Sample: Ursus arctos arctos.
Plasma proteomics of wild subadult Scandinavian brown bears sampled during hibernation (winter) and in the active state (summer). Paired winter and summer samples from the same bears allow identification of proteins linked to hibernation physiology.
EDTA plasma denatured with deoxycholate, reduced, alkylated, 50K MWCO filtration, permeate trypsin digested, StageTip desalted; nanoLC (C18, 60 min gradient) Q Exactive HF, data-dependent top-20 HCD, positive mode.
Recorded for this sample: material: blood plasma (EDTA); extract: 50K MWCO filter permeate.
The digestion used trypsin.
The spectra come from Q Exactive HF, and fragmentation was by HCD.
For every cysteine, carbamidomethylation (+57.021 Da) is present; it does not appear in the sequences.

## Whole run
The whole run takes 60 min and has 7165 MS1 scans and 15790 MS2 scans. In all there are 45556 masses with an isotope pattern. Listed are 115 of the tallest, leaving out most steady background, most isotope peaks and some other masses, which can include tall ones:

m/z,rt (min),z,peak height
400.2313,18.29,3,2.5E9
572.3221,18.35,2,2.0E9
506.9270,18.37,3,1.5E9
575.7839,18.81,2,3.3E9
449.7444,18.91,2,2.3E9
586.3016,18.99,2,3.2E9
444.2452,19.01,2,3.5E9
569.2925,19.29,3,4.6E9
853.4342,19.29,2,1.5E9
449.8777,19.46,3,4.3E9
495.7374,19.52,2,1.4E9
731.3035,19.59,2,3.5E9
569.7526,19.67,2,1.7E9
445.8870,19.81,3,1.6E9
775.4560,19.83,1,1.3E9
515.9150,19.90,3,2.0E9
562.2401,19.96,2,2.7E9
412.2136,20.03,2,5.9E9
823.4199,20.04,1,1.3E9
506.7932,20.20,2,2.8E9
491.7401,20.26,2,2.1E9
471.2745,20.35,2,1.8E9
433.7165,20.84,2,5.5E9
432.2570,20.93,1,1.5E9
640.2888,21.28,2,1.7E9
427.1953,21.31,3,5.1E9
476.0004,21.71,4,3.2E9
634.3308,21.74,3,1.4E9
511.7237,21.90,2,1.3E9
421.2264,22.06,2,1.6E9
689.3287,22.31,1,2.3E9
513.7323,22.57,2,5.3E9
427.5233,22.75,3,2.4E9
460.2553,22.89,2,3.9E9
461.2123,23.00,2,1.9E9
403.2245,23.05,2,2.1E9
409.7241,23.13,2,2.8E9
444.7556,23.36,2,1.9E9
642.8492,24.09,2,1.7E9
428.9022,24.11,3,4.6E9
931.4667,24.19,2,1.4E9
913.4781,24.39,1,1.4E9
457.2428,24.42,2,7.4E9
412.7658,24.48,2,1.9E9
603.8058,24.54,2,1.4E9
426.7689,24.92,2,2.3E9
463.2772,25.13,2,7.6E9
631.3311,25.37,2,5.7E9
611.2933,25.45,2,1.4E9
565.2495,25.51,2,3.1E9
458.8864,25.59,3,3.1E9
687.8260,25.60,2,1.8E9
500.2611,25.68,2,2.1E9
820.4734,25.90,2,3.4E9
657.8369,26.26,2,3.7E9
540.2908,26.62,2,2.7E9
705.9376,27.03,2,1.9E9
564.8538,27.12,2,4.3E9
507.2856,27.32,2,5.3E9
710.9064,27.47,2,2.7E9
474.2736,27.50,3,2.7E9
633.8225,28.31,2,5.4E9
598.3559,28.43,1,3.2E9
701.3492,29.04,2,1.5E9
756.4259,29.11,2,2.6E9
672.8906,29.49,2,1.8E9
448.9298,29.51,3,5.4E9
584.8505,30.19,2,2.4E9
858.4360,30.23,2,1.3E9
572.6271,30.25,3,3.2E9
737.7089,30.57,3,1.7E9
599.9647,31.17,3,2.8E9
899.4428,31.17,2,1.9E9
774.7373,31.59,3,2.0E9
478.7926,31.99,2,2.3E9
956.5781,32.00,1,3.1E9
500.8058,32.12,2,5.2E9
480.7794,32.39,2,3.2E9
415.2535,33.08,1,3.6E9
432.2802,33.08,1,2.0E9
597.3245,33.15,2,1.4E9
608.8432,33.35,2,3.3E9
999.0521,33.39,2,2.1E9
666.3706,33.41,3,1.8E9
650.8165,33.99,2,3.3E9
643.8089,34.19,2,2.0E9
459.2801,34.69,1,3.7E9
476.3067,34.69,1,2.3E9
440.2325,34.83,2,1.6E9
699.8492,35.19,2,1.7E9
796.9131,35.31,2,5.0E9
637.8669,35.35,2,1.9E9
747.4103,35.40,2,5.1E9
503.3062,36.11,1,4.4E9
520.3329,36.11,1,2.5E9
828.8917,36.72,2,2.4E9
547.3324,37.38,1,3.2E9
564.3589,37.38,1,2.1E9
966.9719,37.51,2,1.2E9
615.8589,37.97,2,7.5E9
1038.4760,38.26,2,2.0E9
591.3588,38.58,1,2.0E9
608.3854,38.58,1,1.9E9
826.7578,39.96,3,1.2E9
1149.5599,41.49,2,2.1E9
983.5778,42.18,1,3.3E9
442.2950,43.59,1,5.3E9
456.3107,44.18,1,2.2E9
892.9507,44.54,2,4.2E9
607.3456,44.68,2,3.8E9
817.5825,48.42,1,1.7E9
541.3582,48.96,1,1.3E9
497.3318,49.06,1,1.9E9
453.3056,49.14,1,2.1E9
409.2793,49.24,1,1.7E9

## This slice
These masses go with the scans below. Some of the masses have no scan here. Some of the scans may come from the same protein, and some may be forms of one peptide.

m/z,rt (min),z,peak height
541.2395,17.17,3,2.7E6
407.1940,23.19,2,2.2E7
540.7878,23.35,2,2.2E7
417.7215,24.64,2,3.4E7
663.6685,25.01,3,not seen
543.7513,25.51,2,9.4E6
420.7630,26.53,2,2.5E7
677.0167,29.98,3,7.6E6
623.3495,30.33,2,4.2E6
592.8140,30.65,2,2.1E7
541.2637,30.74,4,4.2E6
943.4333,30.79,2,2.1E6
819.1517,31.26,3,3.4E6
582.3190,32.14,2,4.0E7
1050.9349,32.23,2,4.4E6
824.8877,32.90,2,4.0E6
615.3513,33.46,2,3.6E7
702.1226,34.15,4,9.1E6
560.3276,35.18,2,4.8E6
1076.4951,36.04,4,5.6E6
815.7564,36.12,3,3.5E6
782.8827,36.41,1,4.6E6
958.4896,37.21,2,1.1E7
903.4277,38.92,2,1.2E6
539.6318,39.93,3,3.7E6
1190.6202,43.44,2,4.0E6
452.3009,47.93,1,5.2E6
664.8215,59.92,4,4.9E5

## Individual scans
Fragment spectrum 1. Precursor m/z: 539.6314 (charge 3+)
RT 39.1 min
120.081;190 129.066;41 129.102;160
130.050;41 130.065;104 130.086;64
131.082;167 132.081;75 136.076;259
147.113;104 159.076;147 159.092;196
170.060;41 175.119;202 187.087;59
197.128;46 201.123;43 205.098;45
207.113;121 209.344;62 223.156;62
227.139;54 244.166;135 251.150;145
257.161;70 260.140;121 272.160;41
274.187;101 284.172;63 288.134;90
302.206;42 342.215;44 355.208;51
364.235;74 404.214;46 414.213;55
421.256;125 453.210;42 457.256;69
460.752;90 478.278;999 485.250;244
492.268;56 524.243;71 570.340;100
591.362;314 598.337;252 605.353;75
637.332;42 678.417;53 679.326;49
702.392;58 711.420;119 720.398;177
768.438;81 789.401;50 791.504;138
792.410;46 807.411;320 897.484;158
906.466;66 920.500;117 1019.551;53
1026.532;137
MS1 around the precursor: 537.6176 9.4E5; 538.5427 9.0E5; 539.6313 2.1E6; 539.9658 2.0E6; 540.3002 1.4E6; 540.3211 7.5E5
First choice: AYLHILGEELGFVR (confidence 0.99)
Protein: Apolipoprotein B-100 (APOB, A0A8M1F8I6, Ursus maritimus)
Peaks accounted for: {"y4": 478.278, "y5": 591.362, "immonium Y": 136.076, "b5": 598.337, "b4": 485.250, "y1": 175.119, "immonium F": 120.081, "y6": 720.398, "b8": 897.484, "int. LH": 251.150, "b9": 1026.532, "y3": 421.256, "a2": 207.113, "b6": 711.420, "y2": 274.187, "a5": 570.340, "b7": 768.438, "int. LHI": 364.235, "y2-NH3": 257.161, "a4": 457.256, "y8": 906.466, "int. LH-CO": 223.156, "y6-H2O": 702.392, "int. YLH": 414.213, "y9": 1019.551, "int. GF": 205.098}

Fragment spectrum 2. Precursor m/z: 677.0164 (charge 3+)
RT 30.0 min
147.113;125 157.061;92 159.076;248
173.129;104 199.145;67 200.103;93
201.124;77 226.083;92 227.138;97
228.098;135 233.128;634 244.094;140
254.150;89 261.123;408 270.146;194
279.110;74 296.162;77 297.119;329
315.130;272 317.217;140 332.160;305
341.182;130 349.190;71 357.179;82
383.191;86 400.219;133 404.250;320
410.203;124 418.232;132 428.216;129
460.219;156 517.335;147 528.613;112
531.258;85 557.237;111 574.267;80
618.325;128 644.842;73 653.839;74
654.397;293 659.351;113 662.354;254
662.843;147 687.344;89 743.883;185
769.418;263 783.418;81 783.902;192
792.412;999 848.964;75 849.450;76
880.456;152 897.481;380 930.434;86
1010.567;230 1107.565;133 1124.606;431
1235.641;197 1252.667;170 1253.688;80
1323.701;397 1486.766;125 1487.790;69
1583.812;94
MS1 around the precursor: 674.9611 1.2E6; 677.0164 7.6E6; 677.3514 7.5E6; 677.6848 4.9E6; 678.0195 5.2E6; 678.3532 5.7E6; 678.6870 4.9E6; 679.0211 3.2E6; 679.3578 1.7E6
First choice: ASSSLPYAQNLQDHLSGLK (confidence 0.99)
Protein: Apolipoprotein B-100 (APOB, A0A8M1F8I6, Ursus maritimus)
Peaks accounted for: {"y14++": 792.412, "int. PY-CO": 233.128, "y10": 1124.606, "int. PY": 261.123, "y12": 1323.701, "y8": 897.481, "y4": 404.250, "int. PYA": 332.160, "y6": 654.397, "b4-H2O": 315.130, "y7": 769.418, "y12++": 662.354, "b2": 159.076, "y9": 1010.567, "y11-NH3": 1235.641, "y14-NH3++": 783.902, "y13++": 743.883, "y11": 1252.667, "int. PYAQ": 460.219, "y8-NH3": 880.456, "y5": 517.335, "int. QD": 244.094, "y3": 317.217, "b3-H2O": 228.098, "y10-NH3": 1107.565, "b5-H2O": 428.216, "y11-NH3++": 618.325, "y13": 1486.766, "y1": 147.113, "int. SL-CO": 173.129, "y14": 1583.812, "int. AQ": 200.103, "int. PYAQNL": 687.344, "int. LQD": 357.179, "y14-H2O++": 783.418, "int. SL": 201.124, "y15++": 848.964, "y12-NH3++": 653.839}

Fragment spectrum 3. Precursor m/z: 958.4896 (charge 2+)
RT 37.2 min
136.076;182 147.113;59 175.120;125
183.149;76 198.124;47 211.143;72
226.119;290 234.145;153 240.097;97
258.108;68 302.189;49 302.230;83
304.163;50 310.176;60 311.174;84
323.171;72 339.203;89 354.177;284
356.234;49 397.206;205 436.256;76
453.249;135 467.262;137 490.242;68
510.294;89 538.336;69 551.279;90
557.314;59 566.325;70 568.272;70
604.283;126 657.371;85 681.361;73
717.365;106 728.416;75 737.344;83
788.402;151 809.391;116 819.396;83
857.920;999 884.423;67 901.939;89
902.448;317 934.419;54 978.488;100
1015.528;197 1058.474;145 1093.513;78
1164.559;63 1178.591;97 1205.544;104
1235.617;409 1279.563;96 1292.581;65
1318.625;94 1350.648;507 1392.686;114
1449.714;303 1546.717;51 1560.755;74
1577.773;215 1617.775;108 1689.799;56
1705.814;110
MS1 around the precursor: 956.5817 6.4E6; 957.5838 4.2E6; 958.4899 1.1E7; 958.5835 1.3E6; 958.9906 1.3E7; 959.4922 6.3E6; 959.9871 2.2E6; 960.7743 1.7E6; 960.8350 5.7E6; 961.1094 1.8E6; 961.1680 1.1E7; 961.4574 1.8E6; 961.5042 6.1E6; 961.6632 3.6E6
First choice: LPQQVDGYLNALNWER (confidence 0.99)
Protein: Apolipoprotein B-100 (APOB, A0A8M1F8I6, Ursus maritimus)
Peaks accounted for: {"y11": 1350.648, "y10": 1235.617, "y7": 902.448, "y12": 1449.714, "int. PQ": 226.119, "int. PQQ": 354.177, "y13": 1577.773, "y8": 1015.528, "immonium Y": 136.076, "y6": 788.402, "b4": 467.262, "int. PQQV": 453.249, "y4": 604.283, "y1": 175.120, "y14": 1705.814, "y5": 717.365, "y9": 1178.591, "y15++": 901.939, "b3": 339.203, "a2": 183.149, "y13-NH3": 1560.755, "b6": 681.361, "b2": 211.143, "int. PQQVD": 568.272, "b5": 566.325, "a5": 538.336, "y3": 490.242, "b8-NH3": 884.423, "y2": 304.163, "int. PQ-CO": 198.124}

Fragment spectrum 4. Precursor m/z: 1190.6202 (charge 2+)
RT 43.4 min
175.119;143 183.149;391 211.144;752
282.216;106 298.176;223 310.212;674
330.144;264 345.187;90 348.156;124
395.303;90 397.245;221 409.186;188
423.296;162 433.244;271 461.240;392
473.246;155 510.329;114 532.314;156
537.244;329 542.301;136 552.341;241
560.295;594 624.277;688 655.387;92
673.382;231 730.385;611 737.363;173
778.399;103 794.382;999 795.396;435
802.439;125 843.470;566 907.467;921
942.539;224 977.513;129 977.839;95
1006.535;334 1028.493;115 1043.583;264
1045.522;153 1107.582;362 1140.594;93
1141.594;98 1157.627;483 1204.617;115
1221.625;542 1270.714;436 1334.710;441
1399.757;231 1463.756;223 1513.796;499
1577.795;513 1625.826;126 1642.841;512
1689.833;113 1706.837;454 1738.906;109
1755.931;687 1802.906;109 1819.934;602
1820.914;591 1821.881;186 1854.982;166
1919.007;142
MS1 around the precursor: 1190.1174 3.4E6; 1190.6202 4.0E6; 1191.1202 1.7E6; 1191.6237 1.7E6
First choice: YSPLVLENELNTVLGLSGASM[Oxidation]R via the M+1 peak (confidence 0.99)
Protein: Apolipoprotein B-100 (APOB, A0A8M1F8I6, Ursus maritimus)
Peaks accounted for: {"y8": 794.382, "y9": 907.467, "int. PL": 211.144, "y6": 624.277, "y17-CH4SO": 1755.931, "int. PLV": 310.212, "y8-CH4SO": 730.385, "y17": 1819.934, "y9-CH4SO": 843.470, "y12": 1221.625, "y15": 1577.795, "y16-CH4SO": 1642.841, "y15-CH4SO": 1513.796, "y12-CH4SO": 1157.627, "y16": 1706.837, "y13": 1334.710, "y13-CH4SO": 1270.714, "b4": 461.240, "int. PL-CO": 183.149, "y11": 1107.582, "y10": 1006.535, "y5": 537.244, "a4": 433.244, "y11-CH4SO": 1043.583, "b3-H2O": 330.144, "int. PLVLE": 552.341, "y14-CH4SO": 1399.757, "y10-CH4SO": 942.539, "int. SPL": 298.176, "y14": 1463.756, "int. SPLV": 397.245, "y3": 409.186, "y7": 737.363, "y18-CH4SO": 1854.982, "int. PLVL": 423.296, "y5-CH4SO": 473.246, "b9": 1045.522, "y1": 175.119, "b5-H2O": 542.301, "b7": 802.439, "b3": 348.156, "b9-NH3": 1028.493, "y17-NH3": 1802.906, "b10-H2O isotope": 1141.594, "b10-H2O": 1140.594, "b6-H2O": 655.387, "y3-CH4SO": 345.187}

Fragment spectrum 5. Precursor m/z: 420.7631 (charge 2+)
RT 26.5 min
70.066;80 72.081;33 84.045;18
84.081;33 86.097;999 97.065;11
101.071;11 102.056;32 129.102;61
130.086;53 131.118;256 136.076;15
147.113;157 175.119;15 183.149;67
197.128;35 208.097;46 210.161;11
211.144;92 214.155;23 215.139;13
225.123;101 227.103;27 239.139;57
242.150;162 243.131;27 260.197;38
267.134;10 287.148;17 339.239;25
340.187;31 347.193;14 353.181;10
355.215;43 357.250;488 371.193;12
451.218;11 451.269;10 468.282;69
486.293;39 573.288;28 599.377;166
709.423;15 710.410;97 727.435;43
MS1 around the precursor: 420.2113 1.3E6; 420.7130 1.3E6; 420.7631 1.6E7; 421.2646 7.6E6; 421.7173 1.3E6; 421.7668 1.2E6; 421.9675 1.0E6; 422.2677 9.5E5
First choice: LQLEPLK (confidence 0.99)
Protein: Apolipoprotein B-100 (APOB, A0A8M1F8I6, Ursus maritimus)
Peaks accounted for: {"immonium L/I": 86.097, "y3": 357.250, "y5": 599.377, "b2": 242.150, "y1": 147.113, "b2-NH3": 225.123, "y6-NH3": 710.410, "int. PL": 211.144, "immonium P": 70.066, "y4-H2O": 468.282, "int. PL-CO": 183.149, "y1-H2O": 129.102, "y1-NH3": 130.086, "y6": 727.435, "y6-H2O++": 355.215, "y4": 486.293, "y2": 260.197, "immonium K-NH3": 84.081, "immonium E": 102.056, "int. LEP": 340.187, "int. EP": 227.103, "y3-H2O": 339.239, "a2": 214.155, "immonium E-H2O": 84.045, "y6-H2O": 709.423, "int. QLE": 371.193, "immonium Q": 101.071, "int. QLE-H2O": 353.181}

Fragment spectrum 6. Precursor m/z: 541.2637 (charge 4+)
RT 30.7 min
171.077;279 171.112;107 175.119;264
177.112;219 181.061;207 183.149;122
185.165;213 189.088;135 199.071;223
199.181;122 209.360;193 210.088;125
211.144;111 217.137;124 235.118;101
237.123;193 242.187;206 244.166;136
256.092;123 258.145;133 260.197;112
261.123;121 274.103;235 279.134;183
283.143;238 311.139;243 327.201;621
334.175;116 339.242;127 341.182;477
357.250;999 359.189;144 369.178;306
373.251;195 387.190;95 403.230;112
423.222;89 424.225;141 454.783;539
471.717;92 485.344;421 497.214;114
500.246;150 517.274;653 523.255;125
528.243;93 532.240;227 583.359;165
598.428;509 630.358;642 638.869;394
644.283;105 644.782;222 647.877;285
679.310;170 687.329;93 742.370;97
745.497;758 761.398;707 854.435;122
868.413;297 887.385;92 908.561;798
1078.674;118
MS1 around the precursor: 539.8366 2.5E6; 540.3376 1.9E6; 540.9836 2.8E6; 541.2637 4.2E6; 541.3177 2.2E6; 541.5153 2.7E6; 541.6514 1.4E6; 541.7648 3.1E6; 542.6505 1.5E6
First choice: DDKREQDMVNGIMLNVER (confidence 0.90)
Protein: Apolipoprotein B-100 (APOB, A0A8M1F8I6, Ursus maritimus)
Peaks accounted for: {"y6": 761.398, "y4": 517.274, "y5": 630.358, "int. LNV": 327.201, "b3-H2O++": 171.077, "y1": 175.119, "b11++": 644.782, "y4-NH3": 500.246, "y3": 403.230, "y12-NH3++": 687.329, "b7": 887.385}

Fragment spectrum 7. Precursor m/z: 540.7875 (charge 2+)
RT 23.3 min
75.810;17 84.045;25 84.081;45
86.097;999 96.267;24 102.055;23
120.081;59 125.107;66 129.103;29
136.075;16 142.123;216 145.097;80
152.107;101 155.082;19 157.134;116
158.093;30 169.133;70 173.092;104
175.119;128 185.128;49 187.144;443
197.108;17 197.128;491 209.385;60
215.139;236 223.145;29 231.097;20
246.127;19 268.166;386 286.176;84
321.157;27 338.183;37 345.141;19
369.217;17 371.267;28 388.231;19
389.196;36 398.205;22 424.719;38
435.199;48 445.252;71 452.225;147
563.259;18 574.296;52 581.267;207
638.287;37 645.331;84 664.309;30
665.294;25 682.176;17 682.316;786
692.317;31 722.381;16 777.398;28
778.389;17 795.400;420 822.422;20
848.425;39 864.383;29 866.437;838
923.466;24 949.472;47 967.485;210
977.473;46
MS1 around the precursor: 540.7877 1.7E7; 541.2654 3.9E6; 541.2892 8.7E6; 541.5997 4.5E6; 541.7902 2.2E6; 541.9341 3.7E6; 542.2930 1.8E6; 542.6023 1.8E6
First choice: LTALTENYR (confidence 0.99)
Protein: Apolipoprotein B-100 (APOB, A0A8M1F8I6, Ursus maritimus)
Peaks accounted for: {"immonium L/I": 86.097, "y7": 866.437, "y5": 682.316, "b2-H2O": 197.128, "a2": 187.144, "y6": 795.400, "b3-H2O": 268.166, "b2": 215.139, "y8": 967.485, "y4": 581.267, "y3": 452.225, "y1": 175.119, "int. AL-CO": 157.134, "int. TA": 173.092, "b3": 286.176, "int. TA-CO": 145.097, "int. AL": 185.128, "y3-NH3": 435.199, "y8-H2O": 949.472, "y7-H2O": 848.425, "y7-H2O++": 424.719, "y2": 338.183, "y6-H2O++": 389.196, "y5-H2O": 664.309, "y1-NH3": 158.093, "y2-NH3": 321.157, "y5-NH3": 665.294, "immonium E-H2O": 84.045, "immonium E": 102.055, "y6++": 398.205, "int. TE": 231.097, "int. TEN": 345.141, "int. TA-H2O": 155.082, "y4-H2O": 563.259, "immonium Y": 136.075}
Probably co-isolated: TDGKEGEFIAEGGGVR/3 at m/z 541.27, with y4 388.231, y5 445.252, y6 574.296, y7 645.331

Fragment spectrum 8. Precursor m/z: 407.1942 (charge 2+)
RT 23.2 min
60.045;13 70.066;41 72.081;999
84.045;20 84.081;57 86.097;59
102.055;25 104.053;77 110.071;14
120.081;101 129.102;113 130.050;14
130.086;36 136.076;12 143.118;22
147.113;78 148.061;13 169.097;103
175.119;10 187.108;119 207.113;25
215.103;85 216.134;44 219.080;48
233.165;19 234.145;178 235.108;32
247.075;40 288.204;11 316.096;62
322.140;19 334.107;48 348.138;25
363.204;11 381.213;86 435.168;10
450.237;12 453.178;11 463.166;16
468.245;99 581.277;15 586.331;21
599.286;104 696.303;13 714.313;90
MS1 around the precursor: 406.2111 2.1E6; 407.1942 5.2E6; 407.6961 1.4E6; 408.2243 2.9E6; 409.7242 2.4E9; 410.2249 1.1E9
First choice: VDMSFSK (confidence 0.99)
Protein: Apolipoprotein B-100 (APOB, A0A8M1F8I6, Ursus maritimus)
Peaks accounted for: {"immonium V": 72.081, "y2": 234.145, "a2": 187.108, "y1-H2O": 129.102, "y5": 599.286, "immonium F": 120.081, "y4": 468.245, "y6": 714.313, "y3": 381.213, "b2": 215.103, "y1": 147.113, "immonium M": 104.053, "int. DMS-H2O": 316.096, "immonium K-NH3": 84.081, "int. MS": 219.080, "int. DMS": 334.107, "y2-H2O": 216.134, "int. DM": 247.075, "y1-NH3": 130.086, "int. SF": 235.108, "int. SF-CO": 207.113, "int. SFS": 322.140, "y5-H2O": 581.277, "y6-H2O": 696.303, "immonium S": 60.045, "y4-H2O": 450.237, "int. MSFS": 453.178, "y3-H2O": 363.204}

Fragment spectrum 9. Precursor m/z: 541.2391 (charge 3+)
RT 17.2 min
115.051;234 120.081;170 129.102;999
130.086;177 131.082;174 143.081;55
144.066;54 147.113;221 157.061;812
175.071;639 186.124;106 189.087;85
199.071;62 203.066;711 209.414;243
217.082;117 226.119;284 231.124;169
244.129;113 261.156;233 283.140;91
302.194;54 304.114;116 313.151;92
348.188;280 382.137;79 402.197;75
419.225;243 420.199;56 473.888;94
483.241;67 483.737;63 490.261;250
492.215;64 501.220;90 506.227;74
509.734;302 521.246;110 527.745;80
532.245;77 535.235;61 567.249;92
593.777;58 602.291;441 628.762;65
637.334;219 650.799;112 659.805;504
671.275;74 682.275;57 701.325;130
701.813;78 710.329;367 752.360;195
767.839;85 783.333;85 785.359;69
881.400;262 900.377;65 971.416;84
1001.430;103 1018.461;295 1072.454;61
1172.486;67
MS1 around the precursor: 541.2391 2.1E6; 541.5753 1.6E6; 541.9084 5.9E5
First choice: SDTN[Deamidated]GKHEDFAASNK (confidence 0.99)
Protein: Apolipoprotein B-100 (APOB, A0A8M1F8I6, Ursus maritimus)
Peaks accounted for: {"y1-H2O": 129.102, "b2": 203.066, "a2": 175.071, "y12++": 659.805, "y11++": 602.291, "y13++": 710.329, "y9++": 509.734, "y9": 1018.461, "y3": 348.188, "y8": 881.400, "y5": 490.261, "y4": 419.225, "y2": 261.156, "y1": 147.113, "y6": 637.334, "y7": 752.360, "y1-NH3": 130.086, "y2++": 131.082, "immonium F": 120.081, "y13-H2O++": 701.325, "int. DT": 217.082, "b3": 304.114, "y2-NH3": 244.129, "y12-H2O++": 650.799, "int. GK": 186.124, "y9-NH3": 1001.430, "y13+++": 473.888, "y9-NH3++": 501.220, "int. DT-CO": 189.087, "y14++": 767.839, "int. HED": 382.137, "y13-NH3++": 701.813, "y4-NH3": 402.197, "b12-H2O++": 628.762, "int. DT-H2O": 199.071, "prec-H2O+++": 535.235, "y11-NH3++": 593.777, "int. AA": 143.081}

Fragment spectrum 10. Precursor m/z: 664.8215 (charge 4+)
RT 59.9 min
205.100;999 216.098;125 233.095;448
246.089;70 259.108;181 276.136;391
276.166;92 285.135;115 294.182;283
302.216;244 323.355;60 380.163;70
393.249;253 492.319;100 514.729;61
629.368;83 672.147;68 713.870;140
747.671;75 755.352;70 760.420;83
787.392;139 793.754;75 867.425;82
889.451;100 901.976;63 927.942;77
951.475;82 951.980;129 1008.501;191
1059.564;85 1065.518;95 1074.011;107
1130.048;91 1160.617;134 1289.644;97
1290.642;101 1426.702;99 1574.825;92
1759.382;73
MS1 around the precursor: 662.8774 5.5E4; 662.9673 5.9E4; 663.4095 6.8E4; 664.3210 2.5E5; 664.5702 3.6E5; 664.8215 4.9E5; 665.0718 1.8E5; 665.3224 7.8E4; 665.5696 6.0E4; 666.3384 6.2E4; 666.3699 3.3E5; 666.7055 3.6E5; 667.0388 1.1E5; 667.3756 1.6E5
First choice: TMFQMNTNLFHETGLEMHVVFK via the M+2 peak (confidence 0.99)
Protein: Apolipoprotein B-100 (APOB, A0A8M1F8I6, Ursus maritimus)
Peaks accounted for: {"a2": 205.100, "b2": 233.095, "int. FQ": 276.136, "y2": 294.182, "y3": 393.249, "y17++": 1008.501, "y12++": 713.870, "y13++": 787.392, "y10": 1160.617, "y16++ isotope": 951.980, "int. NT": 216.098, "int. FH": 285.135, "y18++": 1074.011, "y11 isotope": 1290.642, "y7": 889.451, "y4": 492.319, "y12": 1426.702, "y11": 1289.644, "y18-NH3++": 1065.518, "y9": 1059.564, "y6": 760.420, "y5": 629.368, "y16++": 951.475, "int. MN": 246.089, "b3": 380.163}

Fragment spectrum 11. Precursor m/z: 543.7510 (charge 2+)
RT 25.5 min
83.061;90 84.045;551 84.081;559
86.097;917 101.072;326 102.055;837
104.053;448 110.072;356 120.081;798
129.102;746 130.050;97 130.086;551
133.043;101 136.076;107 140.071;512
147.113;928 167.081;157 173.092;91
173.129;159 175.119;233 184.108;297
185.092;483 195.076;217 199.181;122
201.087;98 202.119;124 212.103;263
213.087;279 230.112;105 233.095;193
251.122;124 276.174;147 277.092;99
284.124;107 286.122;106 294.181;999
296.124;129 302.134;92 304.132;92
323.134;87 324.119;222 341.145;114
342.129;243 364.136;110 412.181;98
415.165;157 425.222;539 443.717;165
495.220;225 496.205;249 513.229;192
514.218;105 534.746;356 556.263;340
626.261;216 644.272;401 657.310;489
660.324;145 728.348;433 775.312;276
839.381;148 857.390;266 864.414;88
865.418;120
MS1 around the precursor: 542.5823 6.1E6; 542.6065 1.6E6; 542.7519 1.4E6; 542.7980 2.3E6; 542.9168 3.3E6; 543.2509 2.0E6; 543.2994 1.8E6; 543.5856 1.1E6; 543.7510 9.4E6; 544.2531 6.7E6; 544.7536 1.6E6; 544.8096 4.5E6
First choice: QTEATMMFK (confidence 0.99)
Protein: Apolipoprotein B-100 (APOB, A0A8M1F8I6, Ursus maritimus)
Peaks accounted for: {"y2": 294.181, "y1": 147.113, "immonium E": 102.055, "immonium F": 120.081, "y1-H2O": 129.102, "immonium K-NH3": 84.081, "y1-NH3": 130.086, "immonium E-H2O": 84.045, "y3": 425.222, "y5": 657.310, "immonium M": 104.053, "y6": 728.348, "b6-H2O": 644.272, "prec-H2O++": 534.746, "y4": 556.263, "a1": 101.072, "b2-NH3": 213.087, "b7-H2O": 775.312, "y7": 857.390, "b2-H2O": 212.103, "b3-NH3": 342.129, "int. TM": 233.095, "b5-H2O": 513.229, "y7-H2O": 839.381, "a2": 202.119, "b3-H2O": 341.145, "int. TMM": 364.136, "int. TEA-H2O": 284.124, "int. ATM-H2O": 286.122, "b2": 230.112, "b5-NH3": 514.218, "b4-H2O": 412.181, "int. EA": 201.087, "int. TEA": 302.134, "int. ATM": 304.132, "int. AT": 173.092}

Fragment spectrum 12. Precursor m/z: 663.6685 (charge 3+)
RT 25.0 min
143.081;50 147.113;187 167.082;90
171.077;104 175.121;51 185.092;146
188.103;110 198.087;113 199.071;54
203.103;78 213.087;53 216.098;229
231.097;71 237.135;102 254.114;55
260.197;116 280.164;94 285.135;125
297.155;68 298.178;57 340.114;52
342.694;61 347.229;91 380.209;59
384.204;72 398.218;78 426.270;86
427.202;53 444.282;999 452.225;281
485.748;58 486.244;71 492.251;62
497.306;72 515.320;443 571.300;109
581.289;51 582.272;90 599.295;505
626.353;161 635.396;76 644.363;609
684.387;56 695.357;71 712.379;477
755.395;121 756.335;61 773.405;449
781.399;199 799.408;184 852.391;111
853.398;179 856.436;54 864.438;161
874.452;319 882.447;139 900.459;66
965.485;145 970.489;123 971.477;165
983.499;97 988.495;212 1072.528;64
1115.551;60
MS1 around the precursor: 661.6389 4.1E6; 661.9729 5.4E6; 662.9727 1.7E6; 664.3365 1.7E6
First choice: NTVHFISTTNTEEAPSLK (confidence 0.99)
Protein: Apolipoprotein B-100 (APOB, A0A8M1F8I6, Ursus maritimus)
Peaks accounted for: {"y4": 444.282, "y6": 644.363, "b5": 599.295, "b6": 712.379, "y7": 773.405, "y5": 515.320, "y8": 874.452, "b4": 452.225, "b2": 216.098, "y9": 988.495, "b7-H2O": 781.399, "y1": 147.113, "b7": 799.408, "y9-NH3": 971.477, "y6-H2O": 626.353, "int. PS": 185.092, "b8-H2O": 882.447, "int. HF": 285.135, "y9-H2O": 970.489, "y7-H2O": 755.395, "y2": 260.197, "b2-H2O": 198.087, "a2": 188.103, "a5": 571.300, "int. VH": 237.135, "b9-H2O": 983.499, "int. PSL-H2O": 280.164, "y3": 347.229, "b5-NH3": 582.272, "int. PS-H2O": 167.082, "y4-H2O": 426.270, "int. TT": 203.103, "int. HFI": 398.218, "int. VHF": 384.204, "y5-H2O": 497.306, "b6-NH3": 695.357, "int. TE": 231.097, "b3-H2O": 297.155, "b8": 900.459, "b9-H2O++": 492.251, "b10": 1115.551, "y9-H2O++": 485.748, "int. PSL": 298.178, "a6": 684.387, "y8-H2O": 856.436, "b2-NH3": 199.071, "int. TE-H2O": 213.087, "b5-H2O": 581.289}

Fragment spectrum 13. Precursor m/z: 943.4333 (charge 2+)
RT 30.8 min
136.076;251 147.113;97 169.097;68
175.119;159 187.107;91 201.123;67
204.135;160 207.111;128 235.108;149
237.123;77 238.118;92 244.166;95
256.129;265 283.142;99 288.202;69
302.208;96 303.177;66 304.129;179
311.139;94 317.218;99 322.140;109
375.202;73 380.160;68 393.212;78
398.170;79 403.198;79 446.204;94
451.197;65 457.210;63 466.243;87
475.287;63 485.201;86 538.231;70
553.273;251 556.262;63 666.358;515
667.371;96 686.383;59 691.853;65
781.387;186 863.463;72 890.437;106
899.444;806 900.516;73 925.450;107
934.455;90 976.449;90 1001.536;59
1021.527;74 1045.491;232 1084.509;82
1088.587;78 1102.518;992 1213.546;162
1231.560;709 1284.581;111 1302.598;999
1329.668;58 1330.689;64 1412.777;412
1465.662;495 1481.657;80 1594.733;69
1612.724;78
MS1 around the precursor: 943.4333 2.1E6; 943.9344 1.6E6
First choice: VSSFYAEGTYDLSYQR (confidence 0.99)
Protein: Apolipoprotein B-100 (APOB, A0A8M1F8I6, Ursus maritimus)
Peaks accounted for: {"y11": 1302.598, "y9": 1102.518, "y10": 1231.560, "y5": 666.358, "y12": 1465.662, "b3-H2O": 256.129, "immonium Y": 136.076, "y4": 553.273, "y8": 1045.491, "y6": 781.387, "int. SSF-H2O": 304.129, "y10-H2O": 1213.546, "y1": 175.119, "int. SF": 235.108, "int. SF-CO": 207.111, "y11-H2O": 1284.581, "int. SSF": 322.140, "int. FY-CO": 283.142, "int. FY": 311.139, "b2": 187.107, "y3": 466.243, "int. SSFY": 485.201, "y9-H2O": 1084.509, "b4-H2O": 403.198, "int. SFY": 398.170, "y13": 1612.724, "y13-H2O": 1594.733, "int. SFY-H2O": 380.160, "b2-H2O": 169.097, "int. LS": 201.123, "y2": 303.177}

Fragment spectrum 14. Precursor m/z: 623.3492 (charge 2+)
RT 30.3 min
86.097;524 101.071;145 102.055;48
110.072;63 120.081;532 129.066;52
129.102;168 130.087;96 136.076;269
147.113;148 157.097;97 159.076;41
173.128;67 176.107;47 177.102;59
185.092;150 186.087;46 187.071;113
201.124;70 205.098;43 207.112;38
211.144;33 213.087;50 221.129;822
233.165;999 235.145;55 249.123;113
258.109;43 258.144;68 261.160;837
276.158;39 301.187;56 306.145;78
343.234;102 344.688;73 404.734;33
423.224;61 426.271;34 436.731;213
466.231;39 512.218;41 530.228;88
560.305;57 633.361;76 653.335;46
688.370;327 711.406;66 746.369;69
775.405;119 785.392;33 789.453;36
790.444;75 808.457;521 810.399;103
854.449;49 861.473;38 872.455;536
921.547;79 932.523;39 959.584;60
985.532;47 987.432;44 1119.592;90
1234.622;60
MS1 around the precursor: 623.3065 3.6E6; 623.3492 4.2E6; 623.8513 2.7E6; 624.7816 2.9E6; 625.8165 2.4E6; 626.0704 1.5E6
First choice: FIIPSPTM[Oxidation]PVK (confidence 0.99)
Protein: Apolipoprotein B-100 (APOB, A0A8M1F8I6, Ursus maritimus)
Peaks accounted for: {"a2": 233.165, "b2": 261.160, "y8": 872.455, "immonium F": 120.081, "immonium L/I": 86.097, "y8-CH4SO": 808.457, "y6": 688.370, "y8++": 436.731, "y1-H2O": 129.102, "int. PS": 185.092, "y1": 147.113, "y7": 775.405, "y3": 343.234, "int. PS-CO": 157.097, "y1-NH3": 130.087, "int. PSPTM[Oxidation]": 530.228, "y9-CH4SO": 921.547, "y6++": 344.688, "y7-CH4SO": 711.406, "y8-H2O": 854.449, "y9": 985.532, "y4-CH4SO": 426.271, "int. IP": 211.144, "y8-CH4SO++": 404.734}

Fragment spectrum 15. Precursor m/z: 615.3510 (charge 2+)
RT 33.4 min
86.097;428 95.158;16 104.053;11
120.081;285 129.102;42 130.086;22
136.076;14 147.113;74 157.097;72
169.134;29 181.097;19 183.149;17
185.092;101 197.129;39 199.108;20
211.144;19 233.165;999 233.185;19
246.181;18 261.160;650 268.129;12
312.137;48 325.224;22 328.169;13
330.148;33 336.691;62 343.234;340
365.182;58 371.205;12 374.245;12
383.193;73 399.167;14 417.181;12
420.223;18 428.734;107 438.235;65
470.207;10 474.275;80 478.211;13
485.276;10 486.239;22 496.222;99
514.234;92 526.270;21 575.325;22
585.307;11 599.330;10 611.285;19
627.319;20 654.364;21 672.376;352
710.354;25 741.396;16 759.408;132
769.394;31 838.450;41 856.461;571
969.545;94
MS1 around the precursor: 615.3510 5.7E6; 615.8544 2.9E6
Against scan 14, this peptide measures about 16.00 Da lighter. Shared peaks include scan 14's b2, y1 and y3. Moved by the same mass, divided by the ion's charge: scan 14's y6 to 672.376, y6++ to 336.691, y7 to 759.408, y8 to 856.461, y8++ to 428.734.
First choice: FIIPSPTMPVK (confidence 0.99)
Protein: Apolipoprotein B-100 (APOB, A0A8M1F8I6, Ursus maritimus)
Peaks accounted for: {"a2": 233.165, "b2": 261.160, "y8": 856.461, "immonium L/I": 86.097, "y6": 672.376, "y3": 343.234, "immonium F": 120.081, "y7": 759.408, "y8++": 428.734, "int. PS": 185.092, "y9": 969.545, "int. PSPTM": 514.234, "y4": 474.275, "y1": 147.113, "int. PSPT": 383.193, "int. PS-CO": 157.097, "y6++": 336.691, "int. PTM-H2O": 312.137, "y1-H2O": 129.102, "y8-H2O": 838.450, "int. PV": 197.129, "int. PTM": 330.148, "int. PV-CO": 169.134, "y3-H2O": 325.224, "y5": 575.325, "y1-NH3": 130.086, "int. PTMPV": 526.270, "y6-H2O": 654.364, "int. PT": 199.108, "int. PT-H2O": 181.097, "int. PSPTMP": 611.285, "int. IP": 211.144, "y2": 246.181, "y8-NH3++": 420.223, "int. IP-CO": 183.149, "y7-H2O": 741.396, "int. MPV": 328.169, "int. SPTM": 417.181, "y7-H2O++": 371.205, "b3": 374.245, "immonium M": 104.053, "y9++": 485.276}

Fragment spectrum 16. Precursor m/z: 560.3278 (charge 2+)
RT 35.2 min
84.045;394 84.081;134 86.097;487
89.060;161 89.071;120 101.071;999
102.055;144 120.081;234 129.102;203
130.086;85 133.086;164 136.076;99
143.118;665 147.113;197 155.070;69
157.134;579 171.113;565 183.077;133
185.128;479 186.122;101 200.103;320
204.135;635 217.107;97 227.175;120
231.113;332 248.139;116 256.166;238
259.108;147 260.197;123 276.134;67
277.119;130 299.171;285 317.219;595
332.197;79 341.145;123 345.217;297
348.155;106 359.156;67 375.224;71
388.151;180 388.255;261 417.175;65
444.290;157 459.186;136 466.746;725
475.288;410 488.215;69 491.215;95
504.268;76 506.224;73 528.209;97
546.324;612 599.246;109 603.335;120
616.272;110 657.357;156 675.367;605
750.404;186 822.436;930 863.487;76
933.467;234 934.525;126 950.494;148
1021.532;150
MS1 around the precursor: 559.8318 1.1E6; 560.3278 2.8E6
First choice: ALALFVEDIK via the M+1 peak (confidence 0.99)
Protein: Apolipoprotein B-100 (APOB, A0A8M1F8I6, Ursus maritimus)
Peaks accounted for: {"a2": 157.134, "immonium L/I": 86.097, "b2": 185.128, "immonium E-H2O": 84.045, "b3": 256.166, "immonium F": 120.081, "y1-H2O": 129.102, "y1": 147.113, "y6": 750.404, "immonium E": 102.055, "immonium K-NH3": 84.081, "y8": 934.525, "y2": 260.197, "y5": 603.335, "y1-NH3": 130.086, "y7": 863.487, "y4": 504.268, "y3": 375.224}

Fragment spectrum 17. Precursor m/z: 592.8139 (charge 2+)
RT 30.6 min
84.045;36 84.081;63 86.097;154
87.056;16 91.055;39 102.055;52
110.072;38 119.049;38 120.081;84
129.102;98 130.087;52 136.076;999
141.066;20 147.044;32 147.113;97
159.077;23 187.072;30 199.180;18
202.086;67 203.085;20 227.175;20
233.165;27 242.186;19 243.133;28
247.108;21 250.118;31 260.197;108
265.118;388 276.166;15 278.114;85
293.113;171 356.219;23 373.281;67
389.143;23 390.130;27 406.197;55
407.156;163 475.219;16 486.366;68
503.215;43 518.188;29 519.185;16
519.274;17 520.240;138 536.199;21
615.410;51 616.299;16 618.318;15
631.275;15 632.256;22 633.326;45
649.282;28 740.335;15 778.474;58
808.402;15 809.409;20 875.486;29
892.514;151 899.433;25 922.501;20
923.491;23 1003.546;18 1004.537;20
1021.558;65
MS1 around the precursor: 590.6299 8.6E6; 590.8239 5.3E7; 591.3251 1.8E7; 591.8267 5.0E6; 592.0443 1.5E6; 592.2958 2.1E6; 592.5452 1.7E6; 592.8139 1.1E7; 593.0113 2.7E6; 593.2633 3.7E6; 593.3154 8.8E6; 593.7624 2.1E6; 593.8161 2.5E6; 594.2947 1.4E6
First choice: YENYELILK (confidence 0.99)
Protein: Apolipoprotein B-100 (APOB, A0A8M1F8I6, Ursus maritimus)
Peaks accounted for: {"immonium Y": 136.076, "a2": 265.118, "b2": 293.113, "b3": 407.156, "immonium L/I": 86.097, "y7": 892.514, "int. NYEL": 520.240, "y2": 260.197, "y1-H2O": 129.102, "y1": 147.113, "int. NY": 278.114, "y4": 486.366, "y3": 373.281, "y8": 1021.558, "immonium K-NH3": 84.081, "y6": 778.474, "int. YEL": 406.197, "immonium E": 102.055, "y1-NH3": 130.087, "y5": 615.410, "immonium E-H2O": 84.045, "int. NY-CO": 250.118, "y7-NH3": 875.486, "int. EL": 243.133, "b3-NH3": 390.130, "b3-H2O": 389.143, "int. ELI": 356.219, "int. ENYE": 536.199, "y8-NH3": 1004.537, "int. LI": 227.175, "y2-H2O": 242.186, "int. LI-CO": 199.180, "y8-H2O": 1003.546, "immonium N": 87.056}

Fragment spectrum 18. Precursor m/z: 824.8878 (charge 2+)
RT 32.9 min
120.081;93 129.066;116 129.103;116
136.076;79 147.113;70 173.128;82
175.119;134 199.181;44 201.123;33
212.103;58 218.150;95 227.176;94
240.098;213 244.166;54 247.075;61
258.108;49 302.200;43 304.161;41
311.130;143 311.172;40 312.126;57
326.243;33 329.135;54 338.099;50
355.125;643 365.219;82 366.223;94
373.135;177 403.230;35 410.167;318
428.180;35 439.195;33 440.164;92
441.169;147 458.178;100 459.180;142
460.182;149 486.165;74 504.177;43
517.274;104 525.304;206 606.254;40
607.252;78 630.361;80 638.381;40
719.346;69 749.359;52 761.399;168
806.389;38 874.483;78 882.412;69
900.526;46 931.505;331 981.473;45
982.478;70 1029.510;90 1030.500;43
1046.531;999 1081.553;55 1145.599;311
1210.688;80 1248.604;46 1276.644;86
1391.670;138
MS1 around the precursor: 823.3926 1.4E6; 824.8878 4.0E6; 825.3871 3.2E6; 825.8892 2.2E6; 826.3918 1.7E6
Relative to scan 6, the neutral mass is about 513.26 Da lighter. The peaks in common include scan 6's y1, y3, y4, y5 and y6.
First choice: EQDMVN[Deamidated]GIMLNVER (confidence 0.99)
Protein: Apolipoprotein B-100 (APOB, A0A8M1F8I6, Ursus maritimus)
Peaks accounted for: {"y9": 1046.531, "b3-H2O": 355.125, "y8": 931.505, "y10": 1145.599, "b2-H2O": 240.098, "b3": 373.135, "y6": 761.399, "y12": 1391.670, "y1": 175.119, "y4": 517.274, "y9-NH3": 1029.510, "y11": 1276.644, "y5": 630.361, "y7": 874.483, "b4-H2O": 486.165, "int. DM": 247.075, "b2": 258.108, "b4": 504.177, "y2": 304.161, "y3": 403.230}

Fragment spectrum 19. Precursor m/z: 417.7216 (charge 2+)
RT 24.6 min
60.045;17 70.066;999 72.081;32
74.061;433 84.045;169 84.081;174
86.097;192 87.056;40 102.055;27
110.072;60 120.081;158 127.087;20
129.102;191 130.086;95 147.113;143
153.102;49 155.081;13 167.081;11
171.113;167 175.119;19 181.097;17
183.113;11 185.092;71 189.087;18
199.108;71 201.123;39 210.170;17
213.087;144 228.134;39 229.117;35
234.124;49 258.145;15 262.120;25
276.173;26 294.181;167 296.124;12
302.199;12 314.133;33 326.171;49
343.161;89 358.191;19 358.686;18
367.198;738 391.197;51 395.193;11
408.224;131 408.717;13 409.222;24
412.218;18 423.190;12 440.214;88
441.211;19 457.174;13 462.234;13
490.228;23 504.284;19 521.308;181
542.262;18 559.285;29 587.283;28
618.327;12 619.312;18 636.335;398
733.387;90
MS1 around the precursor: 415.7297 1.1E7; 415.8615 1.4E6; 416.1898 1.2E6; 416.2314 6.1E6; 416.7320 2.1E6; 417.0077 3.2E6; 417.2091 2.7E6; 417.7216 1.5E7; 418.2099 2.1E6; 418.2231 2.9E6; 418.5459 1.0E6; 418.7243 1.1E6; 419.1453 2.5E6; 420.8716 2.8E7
First choice: TPDLNFK (confidence 0.99)
Protein: Apolipoprotein B-100 (APOB, A0A8M1F8I6, Ursus maritimus)
Peaks accounted for: {"immonium P": 70.066, "y6++": 367.198, "a1": 74.061, "y5": 636.335, "immonium L/I": 86.097, "y1-H2O": 129.102, "y4": 521.308, "immonium K-NH3": 84.081, "y2": 294.181, "a2": 171.113, "immonium F": 120.081, "int. PD": 213.087, "y1": 147.113, "y3": 408.224, "y1-NH3": 130.086, "y6": 733.387, "int. DLN": 343.161, "int. PDLN": 440.214, "b2": 199.108, "int. PD-CO": 185.092, "y3-NH3": 391.197, "int. NF-CO": 234.124, "int. PDL": 326.171, "immonium N": 87.056, "int. LN": 228.134, "int. DL-CO": 201.123, "int. DL": 229.117, "b3": 314.133, "int. PDLNF": 587.283, "y2-H2O": 276.173, "int. NF": 262.120, "int. DLNF": 490.228, "y6-H2O++": 358.191, "y4-NH3": 504.284, "y5-NH3": 619.312, "y6-NH3++": 358.686, "b2-H2O": 181.097, "prec-H2O++": 408.717, "b3-H2O": 296.124, "y5-H2O": 618.327}

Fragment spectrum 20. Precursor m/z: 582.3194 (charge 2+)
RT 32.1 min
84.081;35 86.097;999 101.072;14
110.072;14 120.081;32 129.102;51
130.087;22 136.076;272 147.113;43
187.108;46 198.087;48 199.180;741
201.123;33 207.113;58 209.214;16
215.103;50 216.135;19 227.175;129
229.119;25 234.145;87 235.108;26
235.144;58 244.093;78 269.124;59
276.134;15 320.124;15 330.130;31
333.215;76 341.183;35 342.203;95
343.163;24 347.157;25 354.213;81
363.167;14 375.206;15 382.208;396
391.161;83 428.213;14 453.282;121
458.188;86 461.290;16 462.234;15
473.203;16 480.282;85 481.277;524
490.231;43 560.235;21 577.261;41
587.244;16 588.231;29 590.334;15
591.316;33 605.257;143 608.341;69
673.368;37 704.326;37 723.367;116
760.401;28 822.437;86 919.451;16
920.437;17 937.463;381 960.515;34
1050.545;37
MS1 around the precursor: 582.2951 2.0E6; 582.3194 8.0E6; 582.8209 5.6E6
First choice: LIDVDQFVSK (confidence 0.99)
Protein: Apolipoprotein B-100 (APOB, A0A8M1F8I6, Ursus maritimus)
Peaks accounted for: {"immonium L/I": 86.097, "a2": 199.180, "y8": 937.463, "b2": 227.175, "y6": 723.367, "b3": 342.203, "y2": 234.145, "int. DVDQ": 458.188, "y7": 822.437, "y4": 480.282, "int. DQF": 391.161, "int. DQ": 244.093, "y3": 333.215, "y5": 608.341, "y1-H2O": 129.102, "int. DV": 215.103, "int. VS": 187.108, "y1": 147.113, "int. VDQF": 490.231, "y9": 1050.545, "immonium K-NH3": 84.081, "int. ID-CO": 201.123, "y5-NH3": 591.316, "immonium F": 120.081, "int. DVD": 330.130, "int. ID": 229.119, "int. VDQ": 343.163, "y1-NH3": 130.087, "y2-H2O": 216.135, "y8-NH3": 920.437, "y8-H2O": 919.451, "int. QF": 276.134, "int. QFVS": 462.234, "y5-H2O": 590.334, "int. QFV": 375.206, "immonium Q": 101.072}

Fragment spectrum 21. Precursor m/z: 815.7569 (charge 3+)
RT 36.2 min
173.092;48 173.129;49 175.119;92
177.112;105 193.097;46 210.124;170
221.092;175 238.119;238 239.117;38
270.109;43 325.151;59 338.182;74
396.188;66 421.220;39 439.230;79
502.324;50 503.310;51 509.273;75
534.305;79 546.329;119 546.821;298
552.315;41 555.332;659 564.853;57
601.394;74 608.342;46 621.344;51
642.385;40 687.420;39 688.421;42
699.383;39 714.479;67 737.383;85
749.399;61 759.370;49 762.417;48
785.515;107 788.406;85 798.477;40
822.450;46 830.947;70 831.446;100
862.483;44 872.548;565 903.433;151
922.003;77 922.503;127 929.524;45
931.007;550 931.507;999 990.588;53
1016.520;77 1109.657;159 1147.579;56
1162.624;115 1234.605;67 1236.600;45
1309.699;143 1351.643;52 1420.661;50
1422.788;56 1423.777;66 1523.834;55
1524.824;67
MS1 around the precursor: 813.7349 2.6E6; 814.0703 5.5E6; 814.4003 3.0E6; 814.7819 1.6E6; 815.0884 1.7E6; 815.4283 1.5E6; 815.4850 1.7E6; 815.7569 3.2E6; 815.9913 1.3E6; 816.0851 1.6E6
First choice: TALDKLPQQVDGYLN[Deamidated]ALNWER (confidence 0.75)
Protein: Apolipoprotein B-100 (APOB, A0A8M1F8I6, Ursus maritimus), if the peptide is right
Peaks accounted for: {"y7": 903.433, "y1": 175.119, "y6": 788.406, "y8": 1016.520, "y11": 1351.643, "b2": 173.092, "y10": 1236.600, "b6": 642.385}

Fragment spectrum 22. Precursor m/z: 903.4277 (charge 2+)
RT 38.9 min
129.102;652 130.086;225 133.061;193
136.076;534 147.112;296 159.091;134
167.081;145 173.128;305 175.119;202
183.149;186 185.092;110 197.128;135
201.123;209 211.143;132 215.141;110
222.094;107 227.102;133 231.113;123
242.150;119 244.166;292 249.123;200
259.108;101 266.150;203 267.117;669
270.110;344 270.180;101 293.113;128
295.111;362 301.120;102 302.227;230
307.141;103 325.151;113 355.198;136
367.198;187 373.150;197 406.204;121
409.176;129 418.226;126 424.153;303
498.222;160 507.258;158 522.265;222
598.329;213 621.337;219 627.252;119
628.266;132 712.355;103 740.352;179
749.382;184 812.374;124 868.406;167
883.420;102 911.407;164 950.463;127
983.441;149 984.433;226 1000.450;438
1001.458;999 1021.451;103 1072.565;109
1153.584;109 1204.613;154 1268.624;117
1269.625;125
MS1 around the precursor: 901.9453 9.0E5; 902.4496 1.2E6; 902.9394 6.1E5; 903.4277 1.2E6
First choice: MYEIDQYIQVLM[Oxidation]DK via the M+1 peak (confidence 0.99)
Protein: Apolipoprotein B-100 (APOB, A0A8M1F8I6, Ursus maritimus)
Peaks accounted for: {"a2": 267.117, "y1-H2O": 129.102, "immonium Y": 136.076, "b2": 295.111, "b3": 424.153, "y1": 147.112, "y1-NH3": 130.086, "y4": 522.265, "y5": 621.337, "y6": 749.382, "y10-CH4SO": 1204.613, "y3": 409.176, "y10 isotope": 1269.625, "y10": 1268.624, "y9": 1153.584}

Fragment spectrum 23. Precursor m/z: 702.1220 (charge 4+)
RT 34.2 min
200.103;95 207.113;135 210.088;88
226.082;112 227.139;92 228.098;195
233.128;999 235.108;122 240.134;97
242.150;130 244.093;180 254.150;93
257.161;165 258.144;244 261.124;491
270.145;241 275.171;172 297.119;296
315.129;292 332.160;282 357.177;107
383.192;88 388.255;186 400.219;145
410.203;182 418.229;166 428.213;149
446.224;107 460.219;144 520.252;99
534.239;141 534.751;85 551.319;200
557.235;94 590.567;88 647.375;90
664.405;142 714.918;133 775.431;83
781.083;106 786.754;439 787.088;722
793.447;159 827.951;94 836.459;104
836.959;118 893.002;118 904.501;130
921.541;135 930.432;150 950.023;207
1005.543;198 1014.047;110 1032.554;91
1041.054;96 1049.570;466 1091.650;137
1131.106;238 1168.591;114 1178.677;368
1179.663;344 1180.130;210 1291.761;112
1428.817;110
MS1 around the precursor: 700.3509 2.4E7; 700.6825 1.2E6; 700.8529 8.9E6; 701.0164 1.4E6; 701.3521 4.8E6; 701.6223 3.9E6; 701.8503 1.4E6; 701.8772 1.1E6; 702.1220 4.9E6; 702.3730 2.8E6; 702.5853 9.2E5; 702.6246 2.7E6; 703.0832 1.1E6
First choice: ASSSLPYAQNLQDHLSGLKELYLQK via the M+2 peak (confidence 0.99)
Protein: Apolipoprotein B-100 (APOB, A0A8M1F8I6, Ursus maritimus)
Peaks accounted for: {"int. PY-CO": 233.128, "y20+++ isotope": 787.088, "int. PY": 261.124, "y18++": 1049.570, "y20+++": 786.754, "y10": 1178.677, "b4-H2O": 315.129, "int. PYA": 332.160, "y2-NH3": 258.144, "y19++": 1131.106, "y16++": 950.023, "y4": 551.319, "y17-NH3++": 1005.543, "b3-H2O": 228.098, "y3": 388.255, "int. QD": 244.093, "y2": 275.171, "a5": 418.229, "y2-H2O": 257.161, "y6": 793.447, "b5-H2O": 428.213, "int. PYAQ": 460.219, "y5": 664.405, "y9": 1091.650, "int. YA-CO": 207.113, "y7": 921.541, "y12++": 714.918, "int. LQ": 242.150, "int. YA": 235.108, "y15++": 893.002, "y14++ isotope": 836.959, "y11": 1291.761, "y12": 1428.817, "y17++": 1014.047, "int. LQD": 357.177, "b5": 446.224, "y14++": 836.459, "y18-NH3++": 1041.054, "int. AQ": 200.103, "y14-NH3++": 827.951, "y5-NH3": 647.375, "y6-H2O": 775.431}

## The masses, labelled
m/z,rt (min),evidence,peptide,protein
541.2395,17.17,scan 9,SDTN[Deamidated]GKHEDFAASNK,APOB
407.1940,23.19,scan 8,VDMSFSK,APOB
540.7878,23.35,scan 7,LTALTENYR,APOB
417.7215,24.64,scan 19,TPDLNFK,APOB
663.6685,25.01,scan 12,NTVHFISTTNTEEAPSLK,APOB
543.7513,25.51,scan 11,QTEATMMFK,APOB
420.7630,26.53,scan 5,LQLEPLK,APOB
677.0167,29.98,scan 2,ASSSLPYAQNLQDHLSGLK,APOB
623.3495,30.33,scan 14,FIIPSPTM[Oxidation]PVK,APOB
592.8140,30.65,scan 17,YENYELILK,APOB
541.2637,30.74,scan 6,DDKREQDMVNGIMLNVER,APOB
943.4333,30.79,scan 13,VSSFYAEGTYDLSYQR,APOB
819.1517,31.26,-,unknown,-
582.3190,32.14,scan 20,LIDVDQFVSK,APOB
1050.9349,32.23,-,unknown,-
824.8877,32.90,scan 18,EQDMVN[Deamidated]GIMLNVER,APOB
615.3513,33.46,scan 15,FIIPSPTMPVK,APOB
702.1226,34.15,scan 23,ASSSLPYAQNLQDHLSGLKELYLQK via the M+2 peak,APOB
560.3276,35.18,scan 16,ALALFVEDIK via the M+1 peak,APOB
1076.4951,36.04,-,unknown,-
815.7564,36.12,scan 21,TALDKLPQQVDGYLN[Deamidated]ALNWER (uncertain),"APOB, if the peptide is right"
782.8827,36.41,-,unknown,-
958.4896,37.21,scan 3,LPQQVDGYLNALNWER,APOB
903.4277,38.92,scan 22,MYEIDQYIQVLM[Oxidation]DK via the M+1 peak,APOB
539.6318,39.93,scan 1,AYLHILGEELGFVR,APOB
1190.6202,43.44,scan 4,YSPLVLENELNTVLGLSGASM[Oxidation]R via the M+1 peak,APOB
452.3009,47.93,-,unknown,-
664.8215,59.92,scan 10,TMFQMNTNLFHETGLEMHVVFK via the M+2 peak,APOB

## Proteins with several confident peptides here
- Scans 1, 2, 3, 4, 5, 6, 7, 8, 9, 10, 11, 12, 13, 14, 15, 16, 17, 18, 19, 20, 22 and 23: 21 peptides of Apolipoprotein B-100 (APOB, A0A8M1F8I6, Ursus maritimus). These scans cover residues 736-753, 768-781, 890-911, 917-927, 933-950, 1038-1046, 1235-1259, 1312-1318, 1486-1501, 1557-1587, 1656-1677, 1808-1814, 2095-2104, 2112-2127, 2136-2144, 2341-2354 and 2459-2468 of its 4441 residues. Scan 21 may belong here too.